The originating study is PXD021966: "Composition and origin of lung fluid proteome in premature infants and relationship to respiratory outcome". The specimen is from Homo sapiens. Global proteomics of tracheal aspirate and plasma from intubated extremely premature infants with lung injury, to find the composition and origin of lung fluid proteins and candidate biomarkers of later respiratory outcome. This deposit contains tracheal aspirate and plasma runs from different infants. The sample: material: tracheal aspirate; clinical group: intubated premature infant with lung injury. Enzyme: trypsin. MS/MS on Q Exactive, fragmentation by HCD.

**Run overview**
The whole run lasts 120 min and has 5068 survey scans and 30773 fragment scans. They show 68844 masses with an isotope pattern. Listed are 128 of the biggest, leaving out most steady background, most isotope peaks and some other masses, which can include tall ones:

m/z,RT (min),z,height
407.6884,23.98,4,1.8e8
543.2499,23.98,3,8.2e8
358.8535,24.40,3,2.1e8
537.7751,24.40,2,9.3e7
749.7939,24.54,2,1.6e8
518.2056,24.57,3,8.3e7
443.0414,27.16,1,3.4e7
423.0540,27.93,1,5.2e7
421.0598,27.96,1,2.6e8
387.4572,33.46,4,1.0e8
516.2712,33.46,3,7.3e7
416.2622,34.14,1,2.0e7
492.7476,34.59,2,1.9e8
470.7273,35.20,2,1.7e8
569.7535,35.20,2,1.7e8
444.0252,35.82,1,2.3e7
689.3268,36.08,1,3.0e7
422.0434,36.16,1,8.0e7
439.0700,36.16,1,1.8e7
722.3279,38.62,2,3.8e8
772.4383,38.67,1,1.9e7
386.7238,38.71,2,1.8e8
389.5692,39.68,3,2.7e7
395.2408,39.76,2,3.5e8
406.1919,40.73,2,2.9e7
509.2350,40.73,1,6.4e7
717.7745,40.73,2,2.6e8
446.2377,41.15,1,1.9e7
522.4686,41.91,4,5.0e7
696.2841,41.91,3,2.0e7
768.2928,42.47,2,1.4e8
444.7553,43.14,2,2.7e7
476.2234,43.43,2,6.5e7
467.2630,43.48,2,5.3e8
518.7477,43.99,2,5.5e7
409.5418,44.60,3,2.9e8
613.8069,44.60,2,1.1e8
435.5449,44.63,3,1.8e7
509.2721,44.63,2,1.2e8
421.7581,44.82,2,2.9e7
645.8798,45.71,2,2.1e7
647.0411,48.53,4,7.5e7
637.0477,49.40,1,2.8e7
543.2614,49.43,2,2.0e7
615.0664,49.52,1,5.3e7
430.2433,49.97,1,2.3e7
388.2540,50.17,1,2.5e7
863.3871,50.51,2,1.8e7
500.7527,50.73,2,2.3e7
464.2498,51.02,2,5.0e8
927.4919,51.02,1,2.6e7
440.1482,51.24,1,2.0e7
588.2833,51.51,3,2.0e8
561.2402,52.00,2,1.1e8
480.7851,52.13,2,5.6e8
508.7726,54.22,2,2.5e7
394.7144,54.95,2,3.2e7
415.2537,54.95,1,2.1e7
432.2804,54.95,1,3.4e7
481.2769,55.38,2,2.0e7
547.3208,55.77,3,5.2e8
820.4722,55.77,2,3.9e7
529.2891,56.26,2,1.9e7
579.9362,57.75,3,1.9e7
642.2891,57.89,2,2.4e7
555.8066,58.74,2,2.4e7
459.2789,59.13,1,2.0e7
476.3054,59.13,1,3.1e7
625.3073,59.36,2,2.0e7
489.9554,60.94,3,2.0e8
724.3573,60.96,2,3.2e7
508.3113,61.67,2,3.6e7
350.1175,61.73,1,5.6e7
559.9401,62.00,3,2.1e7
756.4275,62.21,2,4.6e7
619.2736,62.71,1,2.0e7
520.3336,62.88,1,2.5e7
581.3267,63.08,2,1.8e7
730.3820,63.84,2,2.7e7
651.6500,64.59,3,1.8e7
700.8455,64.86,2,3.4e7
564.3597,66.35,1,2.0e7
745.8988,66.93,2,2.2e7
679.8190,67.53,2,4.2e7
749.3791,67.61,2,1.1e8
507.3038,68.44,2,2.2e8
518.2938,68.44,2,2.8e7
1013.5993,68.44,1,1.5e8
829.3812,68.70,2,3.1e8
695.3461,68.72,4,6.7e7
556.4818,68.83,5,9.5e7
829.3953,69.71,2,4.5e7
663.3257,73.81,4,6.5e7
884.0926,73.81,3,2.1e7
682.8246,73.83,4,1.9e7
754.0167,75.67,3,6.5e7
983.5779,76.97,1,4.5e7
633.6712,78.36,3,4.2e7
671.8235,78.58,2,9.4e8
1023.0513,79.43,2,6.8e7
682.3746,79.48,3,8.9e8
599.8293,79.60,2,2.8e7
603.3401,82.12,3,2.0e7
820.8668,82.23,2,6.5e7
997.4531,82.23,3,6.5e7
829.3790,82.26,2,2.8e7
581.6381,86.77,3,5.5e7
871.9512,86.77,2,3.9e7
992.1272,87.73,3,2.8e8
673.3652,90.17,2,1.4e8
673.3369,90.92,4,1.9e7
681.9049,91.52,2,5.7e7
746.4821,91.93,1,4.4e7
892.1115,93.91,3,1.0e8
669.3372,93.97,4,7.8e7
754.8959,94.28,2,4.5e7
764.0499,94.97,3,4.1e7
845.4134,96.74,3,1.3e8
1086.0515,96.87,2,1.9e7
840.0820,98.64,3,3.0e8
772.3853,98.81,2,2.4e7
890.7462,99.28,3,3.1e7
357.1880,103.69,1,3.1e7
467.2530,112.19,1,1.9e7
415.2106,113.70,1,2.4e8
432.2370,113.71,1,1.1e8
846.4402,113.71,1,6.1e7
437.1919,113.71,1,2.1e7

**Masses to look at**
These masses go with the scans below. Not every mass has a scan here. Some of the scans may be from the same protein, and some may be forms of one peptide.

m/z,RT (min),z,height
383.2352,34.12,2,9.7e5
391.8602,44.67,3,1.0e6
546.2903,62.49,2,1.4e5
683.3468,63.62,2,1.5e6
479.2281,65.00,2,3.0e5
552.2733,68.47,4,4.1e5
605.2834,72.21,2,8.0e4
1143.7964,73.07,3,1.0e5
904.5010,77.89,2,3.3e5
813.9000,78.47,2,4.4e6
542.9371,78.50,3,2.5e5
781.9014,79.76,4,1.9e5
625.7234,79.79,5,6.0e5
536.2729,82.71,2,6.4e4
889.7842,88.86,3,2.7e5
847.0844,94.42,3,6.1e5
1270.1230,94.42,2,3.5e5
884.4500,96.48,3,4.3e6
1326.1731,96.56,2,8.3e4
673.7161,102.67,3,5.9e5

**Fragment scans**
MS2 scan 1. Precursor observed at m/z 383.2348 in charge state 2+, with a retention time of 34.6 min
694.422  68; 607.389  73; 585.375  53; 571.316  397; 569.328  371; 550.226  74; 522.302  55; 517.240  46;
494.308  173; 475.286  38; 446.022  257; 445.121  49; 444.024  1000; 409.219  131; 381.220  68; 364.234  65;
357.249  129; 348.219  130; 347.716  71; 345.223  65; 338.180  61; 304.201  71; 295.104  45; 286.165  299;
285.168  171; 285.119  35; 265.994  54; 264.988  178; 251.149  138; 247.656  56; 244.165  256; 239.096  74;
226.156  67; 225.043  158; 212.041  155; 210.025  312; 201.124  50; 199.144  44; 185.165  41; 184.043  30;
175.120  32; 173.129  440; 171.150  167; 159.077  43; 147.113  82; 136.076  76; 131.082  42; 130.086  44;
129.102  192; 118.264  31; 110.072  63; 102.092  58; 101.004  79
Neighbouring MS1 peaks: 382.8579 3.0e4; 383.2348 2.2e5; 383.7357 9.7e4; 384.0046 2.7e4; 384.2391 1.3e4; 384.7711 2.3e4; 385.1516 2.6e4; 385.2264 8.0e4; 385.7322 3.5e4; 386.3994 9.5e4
Likeliest peptide: LHGTLPK
Assignment confidence: 0.85
Other contenders: something else [0.15]
Ion assignments: 244.165 is y2; 129.102 is y1-H2O; 494.308 is a5; 251.149 is b2; 409.219 is b4; 357.249 is y3; 147.113 is y1; 226.156 is y2-H2O; 110.072 is immonium H; 522.302 is b5; 130.086 is y1-NH3

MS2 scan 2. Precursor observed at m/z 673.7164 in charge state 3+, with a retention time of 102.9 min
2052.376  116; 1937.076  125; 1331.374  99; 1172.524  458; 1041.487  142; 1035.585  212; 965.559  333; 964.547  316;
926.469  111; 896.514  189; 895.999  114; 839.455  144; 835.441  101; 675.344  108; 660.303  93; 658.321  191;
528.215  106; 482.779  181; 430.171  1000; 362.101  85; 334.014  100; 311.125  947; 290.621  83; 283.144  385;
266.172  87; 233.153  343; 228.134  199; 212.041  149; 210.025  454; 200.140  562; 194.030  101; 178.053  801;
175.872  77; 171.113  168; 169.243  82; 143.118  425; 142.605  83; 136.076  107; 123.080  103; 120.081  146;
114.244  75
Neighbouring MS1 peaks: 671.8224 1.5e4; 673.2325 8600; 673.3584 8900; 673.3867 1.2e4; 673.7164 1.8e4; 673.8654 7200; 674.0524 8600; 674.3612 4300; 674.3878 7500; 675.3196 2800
Likeliest peptide: NILVSEDLVAKVSDFGLAK as its M+1 isotope
Assignment confidence: 0.60
Other contenders: something else [0.40]
Ion assignments: 200.140 is a2; 965.559 is y9 iso1; 964.547 is y9; 1035.585 is y10; 228.134 is b2; 482.779 is y9 2+; 120.081 is immonium F; 839.455 is y16 2+; 895.999 is y17 2+; 835.441 is b16-H2O 2+

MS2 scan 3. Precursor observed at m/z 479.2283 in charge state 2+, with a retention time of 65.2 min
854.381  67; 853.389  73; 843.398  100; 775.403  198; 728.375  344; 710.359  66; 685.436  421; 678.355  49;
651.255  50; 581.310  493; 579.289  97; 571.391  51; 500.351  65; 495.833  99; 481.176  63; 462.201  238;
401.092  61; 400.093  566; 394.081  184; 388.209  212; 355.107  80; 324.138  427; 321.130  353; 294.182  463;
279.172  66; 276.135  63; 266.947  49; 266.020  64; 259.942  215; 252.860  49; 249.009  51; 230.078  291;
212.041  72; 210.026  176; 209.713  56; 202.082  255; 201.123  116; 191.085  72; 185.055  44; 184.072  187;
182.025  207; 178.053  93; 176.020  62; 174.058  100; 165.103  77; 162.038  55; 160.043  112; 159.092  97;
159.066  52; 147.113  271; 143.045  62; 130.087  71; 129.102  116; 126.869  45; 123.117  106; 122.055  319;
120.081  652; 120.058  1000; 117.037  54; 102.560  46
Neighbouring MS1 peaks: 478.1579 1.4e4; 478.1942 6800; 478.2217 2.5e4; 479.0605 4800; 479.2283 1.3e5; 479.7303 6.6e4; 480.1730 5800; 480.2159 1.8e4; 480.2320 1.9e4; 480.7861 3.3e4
Likeliest peptide: NDFTWFK
Assignment confidence: 0.99
Ion assignments: 120.081 is immonium F; 581.310 is y4; 294.182 is y2; 728.375 is y5; 230.078 is b2; 147.113 is y1; 202.082 is a2; 129.102 is y1-H2O; 843.398 is y6; 159.092 is immonium W; 130.087 is y1-NH3

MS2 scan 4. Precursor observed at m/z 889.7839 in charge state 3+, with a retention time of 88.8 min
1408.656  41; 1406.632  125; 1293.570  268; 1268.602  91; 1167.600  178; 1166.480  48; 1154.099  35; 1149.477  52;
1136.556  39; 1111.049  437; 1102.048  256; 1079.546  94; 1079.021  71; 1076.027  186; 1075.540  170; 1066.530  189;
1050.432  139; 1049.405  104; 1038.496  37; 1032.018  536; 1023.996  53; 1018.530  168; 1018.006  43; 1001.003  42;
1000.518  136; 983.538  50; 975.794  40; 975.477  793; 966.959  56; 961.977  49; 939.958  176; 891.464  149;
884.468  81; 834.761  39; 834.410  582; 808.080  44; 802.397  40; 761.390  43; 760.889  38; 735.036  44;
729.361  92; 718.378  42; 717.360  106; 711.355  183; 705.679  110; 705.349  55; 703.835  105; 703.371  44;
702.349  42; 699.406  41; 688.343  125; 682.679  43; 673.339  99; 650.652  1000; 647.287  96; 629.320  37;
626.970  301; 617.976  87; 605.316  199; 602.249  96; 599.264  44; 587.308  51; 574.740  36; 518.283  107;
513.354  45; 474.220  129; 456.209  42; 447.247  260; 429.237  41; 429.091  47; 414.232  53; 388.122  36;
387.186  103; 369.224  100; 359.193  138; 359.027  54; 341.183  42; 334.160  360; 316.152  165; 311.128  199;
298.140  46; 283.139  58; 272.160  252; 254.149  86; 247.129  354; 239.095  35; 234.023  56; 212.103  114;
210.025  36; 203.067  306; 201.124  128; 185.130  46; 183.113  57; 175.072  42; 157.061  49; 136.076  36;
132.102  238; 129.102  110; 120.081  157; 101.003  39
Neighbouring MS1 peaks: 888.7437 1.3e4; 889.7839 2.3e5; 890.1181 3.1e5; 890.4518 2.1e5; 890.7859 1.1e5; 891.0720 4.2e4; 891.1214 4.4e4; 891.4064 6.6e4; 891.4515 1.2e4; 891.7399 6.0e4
Likeliest peptide: KVADALTNAVAHVDDM(ox)PNALSALSDL
Assignment confidence: 0.99
Ion assignments: 975.477 is b19 2+; 834.410 is b16 2+; 1032.018 is b20 2+; 1111.049 is b22 2+; 334.160 is y3; 247.129 is y2; 203.067 is SD internal; 447.247 is y4; 1102.048 is b22-H2O 2+; 272.160 is ALS internal; 132.102 is y1; 605.316 is y6; 1066.530 is b21-H2O 2+; 1167.600 is b23 2+; 939.958 is b18 2+; 1075.540 is b21 2+; 316.152 is y3-H2O; 359.193 is SALS internal; 1000.518 is y10; 201.124 is LS internal; 212.103 is PN internal; 518.283 is y5; 387.186 is ALSD internal; 1268.602 is b25 2+; 254.149 is ALS-H2O internal; 283.139 is PNA internal; 183.113 is LS-H2O internal; 966.959 is b19-NH3 2+; 414.232 is b4; 587.308 is y6-H2O; 983.538 is b10; 185.130 is AL internal; 703.371 is b14 2+; 761.390 is b15 2+ iso1; 175.072 is SD-CO internal; 699.406 is b7; 429.237 is y4-H2O; 760.889 is b15 2+

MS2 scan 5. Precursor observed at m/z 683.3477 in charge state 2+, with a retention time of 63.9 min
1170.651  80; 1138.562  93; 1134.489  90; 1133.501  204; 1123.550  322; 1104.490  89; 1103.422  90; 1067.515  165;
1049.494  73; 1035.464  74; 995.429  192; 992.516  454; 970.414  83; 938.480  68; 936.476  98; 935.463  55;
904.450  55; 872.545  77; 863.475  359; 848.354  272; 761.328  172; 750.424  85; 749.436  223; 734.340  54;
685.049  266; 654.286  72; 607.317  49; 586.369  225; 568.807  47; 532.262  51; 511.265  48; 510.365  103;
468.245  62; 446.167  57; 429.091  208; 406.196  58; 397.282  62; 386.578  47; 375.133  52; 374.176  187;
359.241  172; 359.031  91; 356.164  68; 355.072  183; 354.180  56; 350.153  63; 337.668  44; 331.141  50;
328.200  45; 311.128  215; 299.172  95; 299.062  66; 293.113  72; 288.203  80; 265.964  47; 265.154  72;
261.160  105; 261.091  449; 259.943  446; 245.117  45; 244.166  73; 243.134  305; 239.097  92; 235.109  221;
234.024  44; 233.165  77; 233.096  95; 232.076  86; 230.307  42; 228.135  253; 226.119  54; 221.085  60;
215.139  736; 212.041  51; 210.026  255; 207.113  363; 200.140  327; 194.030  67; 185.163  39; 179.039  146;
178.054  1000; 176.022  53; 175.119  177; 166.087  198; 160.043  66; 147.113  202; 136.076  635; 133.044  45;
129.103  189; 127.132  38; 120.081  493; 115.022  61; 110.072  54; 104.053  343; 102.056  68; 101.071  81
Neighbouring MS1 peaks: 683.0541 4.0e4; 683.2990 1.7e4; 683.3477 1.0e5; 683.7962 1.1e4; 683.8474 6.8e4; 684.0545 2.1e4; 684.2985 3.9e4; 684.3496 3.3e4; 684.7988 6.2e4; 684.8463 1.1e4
Likeliest peptide: EIMENYNIALR
Assignment confidence: 0.99
Ion assignments: 215.139 is a2; 136.076 is immonium Y; 992.516 is y8; 863.475 is y7; 104.053 is immonium M; 1123.550 is y9; 243.134 is b2; 586.369 is y5; 749.436 is y6; 374.176 is b3; 175.119 is y1; 359.241 is y3; 299.172 is NIA internal; 288.203 is y2; 102.056 is a1; 356.164 is b3-H2O; 375.133 is MEN internal

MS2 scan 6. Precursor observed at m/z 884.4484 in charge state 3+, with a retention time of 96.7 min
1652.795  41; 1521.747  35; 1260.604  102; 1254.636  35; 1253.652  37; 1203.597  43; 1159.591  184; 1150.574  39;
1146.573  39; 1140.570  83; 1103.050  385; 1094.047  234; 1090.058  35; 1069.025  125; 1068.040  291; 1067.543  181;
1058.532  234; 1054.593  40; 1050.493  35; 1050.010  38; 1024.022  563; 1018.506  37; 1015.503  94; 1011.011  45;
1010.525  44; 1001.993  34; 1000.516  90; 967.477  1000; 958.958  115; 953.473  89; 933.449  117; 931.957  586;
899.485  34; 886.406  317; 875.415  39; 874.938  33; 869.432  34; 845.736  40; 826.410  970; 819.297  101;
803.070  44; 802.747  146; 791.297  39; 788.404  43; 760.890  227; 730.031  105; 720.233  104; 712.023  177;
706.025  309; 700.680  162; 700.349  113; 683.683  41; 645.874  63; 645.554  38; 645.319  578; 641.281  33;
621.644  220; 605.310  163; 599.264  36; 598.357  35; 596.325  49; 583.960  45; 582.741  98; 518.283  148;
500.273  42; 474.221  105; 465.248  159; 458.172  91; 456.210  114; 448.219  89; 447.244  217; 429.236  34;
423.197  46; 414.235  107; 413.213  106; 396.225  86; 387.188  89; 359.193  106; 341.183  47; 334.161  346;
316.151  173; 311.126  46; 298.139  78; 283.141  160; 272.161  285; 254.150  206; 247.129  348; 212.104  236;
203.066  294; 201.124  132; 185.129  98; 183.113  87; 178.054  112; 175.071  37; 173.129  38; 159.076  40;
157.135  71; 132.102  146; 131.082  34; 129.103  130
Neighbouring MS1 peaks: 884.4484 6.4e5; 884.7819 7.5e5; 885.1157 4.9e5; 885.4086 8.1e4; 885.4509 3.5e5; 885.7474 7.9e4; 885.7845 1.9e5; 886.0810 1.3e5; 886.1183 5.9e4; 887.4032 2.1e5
Against scan 4, this peptide measures about 16.01 Da lighter. Shared peaks include that scan's b4, b15 2+, y1, y2, y3, y4, y5 and y6. Shifted by that mass, divided by the ion's charge: scan 4's b16 2+ to 826.410, b18 2+ to 931.957, b19 2+ to 967.477, b20 2+ to 1024.022, b21 2+ to 1067.543.
Likeliest peptide: KVADALTNAVAHVDDMPNALSALSDL
Assignment confidence: 0.99
Ion assignments: 967.477 is b19 2+; 826.410 is b16 2+; 931.957 is b18 2+; 1024.022 is b20 2+; 1103.050 is b22 2+; 247.129 is y2; 334.161 is y3; 203.066 is SD internal; 1068.040 is b21 2+ iso1; 272.161 is ALS internal; 212.104 is PN internal; 1058.532 is b21-H2O 2+; 1094.047 is b22-H2O 2+; 760.890 is b15 2+; 447.244 is y4; 254.150 is ALS-H2O internal; 1159.591 is b23 2+; 1067.543 is b21 2+; 316.151 is y3-H2O; 605.310 is y6; 283.141 is PNA internal; 518.283 is y5; 132.102 is y1; 201.124 is LS internal; 958.958 is b19-NH3 2+; 414.235 is b4; 359.193 is SALS internal; 185.129 is AL internal; 1015.503 is b20-NH3 2+; 458.172 is DMPN internal; 387.188 is ALSD internal; 183.113 is LS-H2O internal; 396.225 is b4-H2O; 157.135 is AL-CO internal; 596.325 is b12 2+; 423.197 is AHVD internal; 1203.597 is y24-H2O 2+; 500.273 is y5-H2O; 159.076 is SA internal; 1054.593 is b11; 1150.574 is b23-H2O 2+; 875.415 is y17-H2O 2+; 173.129 is LS-CO internal; 1018.506 is y20-H2O 2+; 175.071 is SD-CO internal; 598.357 is b6; 131.082 is SA-CO internal; 429.236 is y4-H2O; 874.938 is b17 2+

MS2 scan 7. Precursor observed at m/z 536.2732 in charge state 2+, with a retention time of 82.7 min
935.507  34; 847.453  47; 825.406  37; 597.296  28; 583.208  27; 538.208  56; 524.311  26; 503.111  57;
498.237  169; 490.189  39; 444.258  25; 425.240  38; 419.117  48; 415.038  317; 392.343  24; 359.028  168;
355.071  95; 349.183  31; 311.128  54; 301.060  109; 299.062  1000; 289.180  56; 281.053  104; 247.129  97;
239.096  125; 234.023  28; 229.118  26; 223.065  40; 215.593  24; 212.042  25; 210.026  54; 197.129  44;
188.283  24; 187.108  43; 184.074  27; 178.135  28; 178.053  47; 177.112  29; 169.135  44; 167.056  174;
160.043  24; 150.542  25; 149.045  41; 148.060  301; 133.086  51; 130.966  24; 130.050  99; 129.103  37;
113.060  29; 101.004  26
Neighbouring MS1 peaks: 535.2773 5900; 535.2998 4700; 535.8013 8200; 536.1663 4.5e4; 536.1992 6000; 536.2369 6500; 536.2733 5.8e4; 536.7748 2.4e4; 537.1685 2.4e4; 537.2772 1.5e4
Likeliest peptide: LDVPVWDVE
Assignment confidence: 0.99
Ion assignments: 148.060 is y1; 130.050 is y1-H2O; 247.129 is y2; 425.240 is b4; 825.406 is b7; 524.311 is b5; 229.118 is b2

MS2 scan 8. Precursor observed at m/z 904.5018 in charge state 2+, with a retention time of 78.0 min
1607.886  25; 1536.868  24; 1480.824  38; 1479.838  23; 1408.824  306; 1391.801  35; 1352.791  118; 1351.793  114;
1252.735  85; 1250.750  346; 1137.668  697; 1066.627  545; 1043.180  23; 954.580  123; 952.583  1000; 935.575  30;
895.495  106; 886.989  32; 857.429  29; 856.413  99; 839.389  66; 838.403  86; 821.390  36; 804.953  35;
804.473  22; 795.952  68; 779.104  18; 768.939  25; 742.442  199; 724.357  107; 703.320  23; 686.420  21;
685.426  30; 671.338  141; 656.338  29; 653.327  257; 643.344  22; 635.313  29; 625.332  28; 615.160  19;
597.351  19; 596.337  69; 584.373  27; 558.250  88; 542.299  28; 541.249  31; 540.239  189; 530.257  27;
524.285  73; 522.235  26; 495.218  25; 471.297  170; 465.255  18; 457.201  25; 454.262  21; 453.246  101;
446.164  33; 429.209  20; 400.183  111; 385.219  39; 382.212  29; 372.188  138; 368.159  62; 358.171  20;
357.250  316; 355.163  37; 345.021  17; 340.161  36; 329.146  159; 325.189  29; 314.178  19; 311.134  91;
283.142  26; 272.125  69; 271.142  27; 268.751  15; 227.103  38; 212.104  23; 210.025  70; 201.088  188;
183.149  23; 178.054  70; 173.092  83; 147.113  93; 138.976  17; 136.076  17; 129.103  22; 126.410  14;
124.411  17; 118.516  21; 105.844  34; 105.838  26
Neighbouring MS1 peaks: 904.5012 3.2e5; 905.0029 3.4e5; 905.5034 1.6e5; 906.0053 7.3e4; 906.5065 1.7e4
Likeliest peptide: unidentified

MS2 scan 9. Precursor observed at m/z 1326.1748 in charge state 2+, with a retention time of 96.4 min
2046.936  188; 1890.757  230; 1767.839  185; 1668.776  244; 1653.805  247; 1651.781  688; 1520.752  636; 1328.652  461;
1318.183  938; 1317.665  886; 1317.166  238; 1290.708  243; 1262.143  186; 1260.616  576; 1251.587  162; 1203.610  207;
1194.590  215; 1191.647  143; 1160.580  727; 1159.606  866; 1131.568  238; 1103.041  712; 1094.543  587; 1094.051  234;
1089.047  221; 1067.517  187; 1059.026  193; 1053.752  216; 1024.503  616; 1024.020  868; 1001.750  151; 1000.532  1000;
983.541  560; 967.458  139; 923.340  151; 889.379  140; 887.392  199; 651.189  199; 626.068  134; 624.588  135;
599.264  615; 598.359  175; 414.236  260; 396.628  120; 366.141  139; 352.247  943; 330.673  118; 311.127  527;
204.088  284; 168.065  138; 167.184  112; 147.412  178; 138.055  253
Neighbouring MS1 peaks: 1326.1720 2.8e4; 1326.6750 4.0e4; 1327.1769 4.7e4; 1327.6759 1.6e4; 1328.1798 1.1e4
The same neutral mass as scan 6, in a different charge state and at about the same time. Recurring here: scan 6's b4, b6, b19 2+, b20 2+, b22 2+ and b23 2+.
Likeliest peptide: KVADALTNAVAHVDDMPNALSALSDL
Assignment confidence: 0.99
Ion assignments: 1000.532 is y10; 1317.665 is p-NH3 2+; 1024.020 is b20 2+; 1159.606 is b23 2+; 1103.041 is b22 2+; 1651.781 is b16; 1520.752 is b15; 1094.543 is b22-NH3 2+; 1260.616 is b25 2+; 983.541 is b10; 414.236 is b4; 1668.776 is y16; 1290.708 is b13; 1131.568 is y11; 1317.166 is p-H2O 2+; 1094.051 is b22-H2O 2+; 1194.590 is b24-NH3 2+; 1059.026 is b21-NH3 2+; 1067.517 is b21 2+; 1262.143 is y25 2+; 1767.839 is y17; 598.359 is b6; 1251.587 is b25-H2O 2+; 1191.647 is b12; 967.458 is b19 2+

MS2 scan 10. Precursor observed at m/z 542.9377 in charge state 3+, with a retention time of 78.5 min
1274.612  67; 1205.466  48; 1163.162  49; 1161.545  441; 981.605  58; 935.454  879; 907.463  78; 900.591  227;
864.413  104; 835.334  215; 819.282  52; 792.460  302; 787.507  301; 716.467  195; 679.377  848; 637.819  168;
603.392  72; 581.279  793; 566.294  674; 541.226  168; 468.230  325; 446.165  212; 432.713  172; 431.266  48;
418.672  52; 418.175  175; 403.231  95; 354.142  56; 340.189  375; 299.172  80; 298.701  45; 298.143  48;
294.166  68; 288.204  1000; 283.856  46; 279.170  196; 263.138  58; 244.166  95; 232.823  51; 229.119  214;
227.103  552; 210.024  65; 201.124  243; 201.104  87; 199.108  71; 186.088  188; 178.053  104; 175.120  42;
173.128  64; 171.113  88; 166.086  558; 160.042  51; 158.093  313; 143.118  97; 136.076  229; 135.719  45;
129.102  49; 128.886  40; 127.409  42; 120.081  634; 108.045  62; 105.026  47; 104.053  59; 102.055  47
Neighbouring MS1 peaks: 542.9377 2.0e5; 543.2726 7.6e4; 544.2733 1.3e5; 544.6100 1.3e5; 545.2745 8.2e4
Likeliest peptide: VEGC(cam)FNQLLYDIR
Assignment confidence: 0.99
Ion assignments: 288.204 is y2; 679.377 is y5; 566.294 is y4; 120.081 is immonium F; 340.189 is y5 2+; 158.093 is y1-NH3; 792.460 is y6; 201.124 is a2; 136.076 is immonium Y; 835.334 is b7; 229.119 is b2; 446.165 is b4; 418.175 is a4; 403.231 is y3; 102.055 is immonium E; 175.120 is y1
Another precursor seems to contribute: NALALFVLPK (2+, m/z 543.34): 186.088 is b2; 244.166 is y2; 299.172 is b3; 716.467 is y6; 787.507 is y7; 900.591 is y8

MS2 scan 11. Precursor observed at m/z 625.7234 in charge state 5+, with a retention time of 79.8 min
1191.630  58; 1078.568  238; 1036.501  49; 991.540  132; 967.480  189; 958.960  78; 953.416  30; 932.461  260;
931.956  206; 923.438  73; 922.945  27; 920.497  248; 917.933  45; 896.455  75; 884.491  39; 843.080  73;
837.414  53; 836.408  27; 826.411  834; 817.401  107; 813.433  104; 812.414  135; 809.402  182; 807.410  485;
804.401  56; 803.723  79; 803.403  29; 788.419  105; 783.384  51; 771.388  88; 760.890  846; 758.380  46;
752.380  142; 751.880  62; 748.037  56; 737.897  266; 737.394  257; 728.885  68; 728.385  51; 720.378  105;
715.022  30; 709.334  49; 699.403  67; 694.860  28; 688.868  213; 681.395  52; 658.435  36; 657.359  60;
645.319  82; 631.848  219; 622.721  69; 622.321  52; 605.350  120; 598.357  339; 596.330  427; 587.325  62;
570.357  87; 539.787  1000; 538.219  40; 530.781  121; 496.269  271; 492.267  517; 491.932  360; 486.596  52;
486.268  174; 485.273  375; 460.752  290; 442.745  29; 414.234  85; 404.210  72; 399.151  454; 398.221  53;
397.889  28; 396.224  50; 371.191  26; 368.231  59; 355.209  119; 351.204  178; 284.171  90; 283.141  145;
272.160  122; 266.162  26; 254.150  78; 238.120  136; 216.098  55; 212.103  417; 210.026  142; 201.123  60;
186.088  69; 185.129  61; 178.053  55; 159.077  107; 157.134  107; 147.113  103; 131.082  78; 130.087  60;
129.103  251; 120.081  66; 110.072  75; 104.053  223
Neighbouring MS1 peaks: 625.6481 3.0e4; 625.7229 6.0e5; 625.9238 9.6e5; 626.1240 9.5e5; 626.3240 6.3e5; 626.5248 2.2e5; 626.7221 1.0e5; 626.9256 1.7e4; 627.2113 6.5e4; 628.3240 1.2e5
Relative to scan 9, the neutral mass is about 473.25 Da heavier. Recurring here: that scan's b4, b6 and b19 2+.
Likeliest peptide: KVADALTNAVAHVDDMPNALSALSDLHAHK
Assignment confidence: 0.99
Ion assignments: 539.787 is y10 2+; 760.890 is b15 2+; 826.411 is b16 2+; 492.267 is y4; 807.410 is y7; 596.330 is b12 2+; 212.103 is PN internal; 485.273 is b5; 491.932 is y14 3+; 598.357 is b6; 460.752 is y8 2+; 496.269 is y9 2+; 737.897 is y14 2+ iso1; 932.461 is b18 2+ iso1; 737.394 is y14 2+; 129.103 is y1-H2O; 920.497 is y8; 1078.568 is y10; 104.053 is immonium M; 631.848 is y12 2+; 688.868 is y13 2+; 931.956 is b18 2+; 967.480 is b19 2+; 809.402 is y23 3+; 283.141 is PNA internal; 752.380 is b15-NH3 2+; 991.540 is y9; 272.160 is ALS internal; 530.781 is y10-H2O 2+; 605.350 is y5; 355.209 is y3; 159.077 is SA internal; 817.401 is b16-H2O 2+; 157.134 is AL-CO internal; 720.378 is y6; 147.113 is y1; 284.171 is y2; 771.388 is y22 3+; 570.357 is a6; 414.234 is b4; 645.319 is b19 3+; 958.960 is b19-NH3 2+; 131.082 is SA-CO internal; 254.150 is ALS-H2O internal; 110.072 is immonium H; 843.080 is y24 3+; 923.438 is b18-NH3 2+; 404.210 is y7 2+; 186.088 is NA internal; 728.885 is y14-NH3 2+; 699.403 is b7; 751.880 is b15-H2O 2+; 587.325 is b12-H2O 2+; 185.129 is AL internal; 130.087 is y1-NH3; 201.123 is LS internal; 216.098 is TN internal; 398.221 is b8-H2O 2+; 622.321 is p-NH3 5+; 681.395 is b7-H2O; 728.385 is y14-H2O 2+; 396.224 is b4-H2O; 917.933 is y17 2+; 884.491 is b9; 442.745 is b9 2+; 397.889 is b12 3+; 694.860 is b14-NH3 2+; 922.945 is b18-H2O 2+; 371.191 is ADAL internal; 266.162 is y2-H2O

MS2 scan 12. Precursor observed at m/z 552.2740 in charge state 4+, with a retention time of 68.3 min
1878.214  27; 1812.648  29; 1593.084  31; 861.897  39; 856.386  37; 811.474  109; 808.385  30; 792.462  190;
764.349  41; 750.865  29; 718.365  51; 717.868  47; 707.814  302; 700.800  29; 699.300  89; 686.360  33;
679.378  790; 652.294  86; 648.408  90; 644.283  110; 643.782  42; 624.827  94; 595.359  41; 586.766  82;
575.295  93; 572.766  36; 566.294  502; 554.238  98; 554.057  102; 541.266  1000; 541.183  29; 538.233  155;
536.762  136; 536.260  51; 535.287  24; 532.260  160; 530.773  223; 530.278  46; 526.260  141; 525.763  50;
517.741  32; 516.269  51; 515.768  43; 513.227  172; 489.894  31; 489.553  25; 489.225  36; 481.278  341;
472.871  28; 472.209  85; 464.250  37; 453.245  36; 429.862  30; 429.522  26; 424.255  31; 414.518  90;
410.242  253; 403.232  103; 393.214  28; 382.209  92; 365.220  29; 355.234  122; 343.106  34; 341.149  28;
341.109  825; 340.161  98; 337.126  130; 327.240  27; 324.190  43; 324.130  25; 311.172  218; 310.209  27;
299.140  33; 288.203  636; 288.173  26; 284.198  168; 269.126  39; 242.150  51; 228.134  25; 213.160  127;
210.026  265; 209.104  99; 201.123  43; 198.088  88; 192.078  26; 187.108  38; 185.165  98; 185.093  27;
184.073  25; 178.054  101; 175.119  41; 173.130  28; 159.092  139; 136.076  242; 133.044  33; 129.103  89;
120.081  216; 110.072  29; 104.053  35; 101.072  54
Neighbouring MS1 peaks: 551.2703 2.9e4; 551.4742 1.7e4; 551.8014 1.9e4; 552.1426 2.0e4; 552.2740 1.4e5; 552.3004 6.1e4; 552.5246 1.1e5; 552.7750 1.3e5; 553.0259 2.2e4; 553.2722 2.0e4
Compared with scan 10, this peptide measures about 579.28 Da heavier. The peaks in common include that scan's y1, y2, y3, y4, y5 and y6.
Likeliest peptide: AHDQKVEGC(cam)FNQLLYDIR
Assignment confidence: 0.99
Ion assignments: 679.378 is y5; 288.203 is y2; 566.294 is y4; 707.814 is b12 2+; 136.076 is immonium Y; 120.081 is immonium F; 792.462 is y6; 513.227 is b9 2+; 355.234 is QLL internal; 403.232 is y3; 209.104 is b2; 699.300 is b12-NH3 2+; 472.209 is b12 3+; 586.766 is b10 2+; 101.072 is immonium Q; 643.782 is b11 2+; 175.119 is y1; 764.349 is b13 2+; 133.044 is immonium C(cam); 110.072 is immonium H; 429.522 is b11 3+; 324.130 is b3

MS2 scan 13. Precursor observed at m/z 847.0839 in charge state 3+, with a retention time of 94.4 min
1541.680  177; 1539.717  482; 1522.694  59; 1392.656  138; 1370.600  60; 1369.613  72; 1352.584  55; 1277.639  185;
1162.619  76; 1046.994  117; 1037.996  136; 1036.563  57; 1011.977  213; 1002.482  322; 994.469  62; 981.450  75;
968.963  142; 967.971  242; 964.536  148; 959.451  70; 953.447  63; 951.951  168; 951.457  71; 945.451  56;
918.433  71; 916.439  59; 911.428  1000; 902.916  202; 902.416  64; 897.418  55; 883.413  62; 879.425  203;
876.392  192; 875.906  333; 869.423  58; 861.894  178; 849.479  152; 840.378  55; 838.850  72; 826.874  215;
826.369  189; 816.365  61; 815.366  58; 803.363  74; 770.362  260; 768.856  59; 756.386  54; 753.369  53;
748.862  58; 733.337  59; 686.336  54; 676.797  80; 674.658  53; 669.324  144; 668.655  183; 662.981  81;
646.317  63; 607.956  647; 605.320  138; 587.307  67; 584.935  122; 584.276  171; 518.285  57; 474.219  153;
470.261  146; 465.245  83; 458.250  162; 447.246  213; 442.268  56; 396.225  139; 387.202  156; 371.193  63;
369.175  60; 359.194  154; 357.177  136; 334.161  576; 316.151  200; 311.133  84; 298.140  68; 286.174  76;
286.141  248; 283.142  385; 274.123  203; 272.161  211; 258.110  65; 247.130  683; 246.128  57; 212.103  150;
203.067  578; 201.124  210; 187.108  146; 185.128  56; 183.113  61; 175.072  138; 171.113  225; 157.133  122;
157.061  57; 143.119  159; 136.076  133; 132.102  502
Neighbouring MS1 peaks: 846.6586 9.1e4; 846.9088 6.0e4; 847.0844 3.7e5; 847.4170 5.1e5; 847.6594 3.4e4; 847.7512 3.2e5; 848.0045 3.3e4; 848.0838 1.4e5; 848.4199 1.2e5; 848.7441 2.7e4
Relative to scan 4, this peptide measures about 128.10 Da lighter. The peaks in common include scan 4's y1, y2, y3, y4, y5 and y6. Shifted by that mass, divided by the ion's charge: scan 4's b4 to 286.141 (b3 here), b16 2+ to 770.362 (b15 2+ here), b18 2+ to 875.906 (b17 2+ here), b19 2+ to 911.428 (b18 2+ here), b20 2+ to 967.971 (b19 2+ here).
Likeliest peptide: VADALTNAVAHVDDM(ox)PNALSALSDL
Assignment confidence: 0.99
Ion assignments: 911.428 is b18 2+; 247.130 is y2; 203.067 is SD internal; 334.161 is y3; 132.102 is y1; 1539.717 is b15; 283.142 is PNA internal; 875.906 is b17 2+; 1002.482 is b20-H2O 2+; 770.362 is b15 2+; 286.141 is b3; 967.971 is b19 2+; 171.113 is b2; 447.246 is y4; 272.161 is ALS internal; 201.124 is LS internal; 902.916 is b18-NH3 2+; 316.151 is y3-H2O; 1277.639 is b13; 143.119 is a2; 359.194 is SALS internal; 212.103 is PN internal; 470.261 is b5; 396.225 is PNAL internal; 175.072 is SD-CO internal; 605.320 is y6; 357.177 is b4; 1037.996 is b21-H2O 2+; 157.133 is AL-CO internal; 1046.994 is b21 2+; 1162.619 is b12; 286.174 is ALT internal; 959.451 is b19-NH3 2+; 587.307 is y6-H2O; 258.110 is ADA internal; 902.416 is b18-H2O 2+; 371.193 is ADAL internal; 183.113 is LS-H2O internal; 1522.694 is b15-NH3; 518.285 is y5; 442.268 is a5; 185.128 is AL internal; 756.386 is b8

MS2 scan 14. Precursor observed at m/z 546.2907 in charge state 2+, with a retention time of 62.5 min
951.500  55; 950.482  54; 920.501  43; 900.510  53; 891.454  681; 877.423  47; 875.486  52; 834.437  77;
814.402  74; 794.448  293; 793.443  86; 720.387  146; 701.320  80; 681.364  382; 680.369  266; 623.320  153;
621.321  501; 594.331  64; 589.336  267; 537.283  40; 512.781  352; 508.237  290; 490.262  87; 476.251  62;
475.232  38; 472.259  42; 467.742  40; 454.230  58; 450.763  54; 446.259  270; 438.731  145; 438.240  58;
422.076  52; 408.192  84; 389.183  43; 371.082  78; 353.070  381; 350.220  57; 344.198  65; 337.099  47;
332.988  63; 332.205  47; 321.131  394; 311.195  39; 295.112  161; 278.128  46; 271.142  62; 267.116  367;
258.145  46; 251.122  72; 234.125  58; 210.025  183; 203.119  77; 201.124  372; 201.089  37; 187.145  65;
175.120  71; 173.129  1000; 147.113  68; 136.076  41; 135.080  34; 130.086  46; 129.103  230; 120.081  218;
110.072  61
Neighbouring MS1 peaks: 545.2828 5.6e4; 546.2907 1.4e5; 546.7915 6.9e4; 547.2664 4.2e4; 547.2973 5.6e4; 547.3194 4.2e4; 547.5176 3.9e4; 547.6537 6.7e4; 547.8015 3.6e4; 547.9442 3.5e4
Likeliest peptide: SLGNVIMVCR
Assignment confidence: 0.99
Ion assignments: 173.129 is a2; 891.454 is y8; 621.321 is y5; 201.124 is b2; 508.237 is y4; 720.387 is y6; 834.437 is y7; 175.120 is y1; 344.198 is VIM internal; 271.142 is GNV internal; 454.230 is b5-NH3; 258.145 is b3; 278.128 is y2; 537.283 is p-H2O 2+

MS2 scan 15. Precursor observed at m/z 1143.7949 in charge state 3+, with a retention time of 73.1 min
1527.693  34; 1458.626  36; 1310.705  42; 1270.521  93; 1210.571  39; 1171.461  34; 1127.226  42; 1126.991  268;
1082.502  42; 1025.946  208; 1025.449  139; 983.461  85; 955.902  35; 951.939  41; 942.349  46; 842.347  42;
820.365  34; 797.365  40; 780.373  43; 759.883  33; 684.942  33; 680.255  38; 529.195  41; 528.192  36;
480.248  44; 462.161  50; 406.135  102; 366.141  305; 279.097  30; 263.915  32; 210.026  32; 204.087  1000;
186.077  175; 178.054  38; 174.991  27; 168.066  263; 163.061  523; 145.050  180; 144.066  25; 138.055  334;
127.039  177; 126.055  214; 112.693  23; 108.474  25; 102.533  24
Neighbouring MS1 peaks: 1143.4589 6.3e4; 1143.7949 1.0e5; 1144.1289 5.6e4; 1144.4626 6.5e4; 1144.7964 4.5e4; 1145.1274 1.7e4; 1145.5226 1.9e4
Likeliest peptide: DYGSQEDFTQVWN(HexNAc2Hex6)TTMK as its M+1 isotope
Assignment confidence: 0.90
Ion assignments: 204.087 is HexNAc; 138.055 is HexNAc fragment; 366.141 is HexHexNAc; 1126.991 is Y1 2+; 168.066 is HexNAc-2H2O; 1025.946 is Y0 2+ iso1; 186.077 is HexNAc-H2O; 1025.449 is Y0 2+; 1270.521 is b11; 942.349 is b8; 480.248 is y4; 780.373 is y6; 529.195 is Hex2HexNAc iso1; 680.255 is b6; 528.192 is Hex2HexNAc; 1171.461 is b10; 279.097 is b2; 144.066 is HexNAc fragment

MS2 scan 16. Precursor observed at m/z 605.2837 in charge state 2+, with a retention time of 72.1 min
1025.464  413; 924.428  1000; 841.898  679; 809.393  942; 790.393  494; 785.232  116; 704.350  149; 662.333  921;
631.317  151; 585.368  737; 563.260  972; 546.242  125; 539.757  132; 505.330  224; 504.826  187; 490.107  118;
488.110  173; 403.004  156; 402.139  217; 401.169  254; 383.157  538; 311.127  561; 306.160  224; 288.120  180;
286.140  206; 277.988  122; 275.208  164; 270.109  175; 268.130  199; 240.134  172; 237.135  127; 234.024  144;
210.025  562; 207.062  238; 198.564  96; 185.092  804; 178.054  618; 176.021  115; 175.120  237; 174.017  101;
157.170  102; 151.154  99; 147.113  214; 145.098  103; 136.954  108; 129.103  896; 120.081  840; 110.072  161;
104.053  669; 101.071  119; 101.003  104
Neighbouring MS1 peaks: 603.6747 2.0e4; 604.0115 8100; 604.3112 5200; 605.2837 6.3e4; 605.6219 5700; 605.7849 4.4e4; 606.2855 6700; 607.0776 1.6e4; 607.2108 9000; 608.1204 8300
Likeliest peptide: (ac)-AATDFVQEMR
Assignment confidence: 0.99
Ion assignments: 924.428 is y7; 563.260 is y4; 809.393 is y6; 662.333 is y5; 120.081 is immonium F; 185.092 is b2; 104.053 is immonium M; 383.157 is b4-H2O; 1025.464 is y8; 401.169 is b4; 175.120 is y1; 306.160 is y2; 286.140 is b3; 268.130 is b3-H2O; 288.120 is ATD internal; 270.109 is ATD-H2O internal; 539.757 is y9-H2O 2+; 546.242 is y4-NH3; 101.071 is immonium Q

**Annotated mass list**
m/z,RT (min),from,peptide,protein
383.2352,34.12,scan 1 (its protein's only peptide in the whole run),LHGTLPK,CCL27 (rests on one peptide)
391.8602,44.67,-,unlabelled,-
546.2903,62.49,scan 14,SLGNVIMVCR,CFH
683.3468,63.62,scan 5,EIMENYNIALR,CFH (or a close relative)
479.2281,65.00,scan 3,NDFTWFK,CFH
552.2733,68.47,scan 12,AHDQKVEGC(cam)FNQLLYDIR,TSPAN1
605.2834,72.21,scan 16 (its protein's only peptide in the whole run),(ac)-AATDFVQEMR,SMIM5 (rests on one peptide)
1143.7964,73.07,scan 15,DYGSQEDFTQVWN(HexNAc2Hex6)TTMK as its M+1 isotope,TSPAN1
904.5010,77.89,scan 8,unlabelled,-
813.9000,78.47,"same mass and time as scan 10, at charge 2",VEGC(cam)FNQLLYDIR,TSPAN1
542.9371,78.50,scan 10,VEGC(cam)FNQLLYDIR,TSPAN1
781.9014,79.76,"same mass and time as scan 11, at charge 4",KVADALTNAVAHVDDMPNALSALSDLHAHK,HBA1 (or a close relative)
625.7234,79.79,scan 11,KVADALTNAVAHVDDMPNALSALSDLHAHK,HBA1 (or a close relative)
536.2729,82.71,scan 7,LDVPVWDVE,QSOX1
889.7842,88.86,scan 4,KVADALTNAVAHVDDM(ox)PNALSALSDL,HBA1 (or a close relative)
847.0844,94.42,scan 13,VADALTNAVAHVDDM(ox)PNALSALSDL,HBA1 (or a close relative)
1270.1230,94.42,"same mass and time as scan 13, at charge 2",VADALTNAVAHVDDM(ox)PNALSALSDL,HBA1 (or a close relative)
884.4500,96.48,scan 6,KVADALTNAVAHVDDMPNALSALSDL,HBA1 (or a close relative)
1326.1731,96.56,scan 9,KVADALTNAVAHVDDMPNALSALSDL,HBA1 (or a close relative)
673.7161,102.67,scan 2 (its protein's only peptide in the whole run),NILVSEDLVAKVSDFGLAK as its M+1 isotope (uncertain),"MATK, if the peptide is right (rests on one peptide)"

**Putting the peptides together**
- Scans 3, 5 and 14: 3 peptides of Complement factor H (CFH, P08603). These scans cover residues 58-67, 521-527 and 1172-1182 of its 1231 residues. 1 of the peptides could also come from a close relative.
- Scans 4, 6, 9, 11 and 13: 3 peptides of Hemoglobin subunit alpha (HBA1, P69905). These scans cover residues 62-91 of its 142 residues.
- Scans 10, 12 and 15: 3 peptides of Tetraspanin-1 (TSPAN1, O60635). These scans cover residues 129-145 and 192-209 of its 241 residues.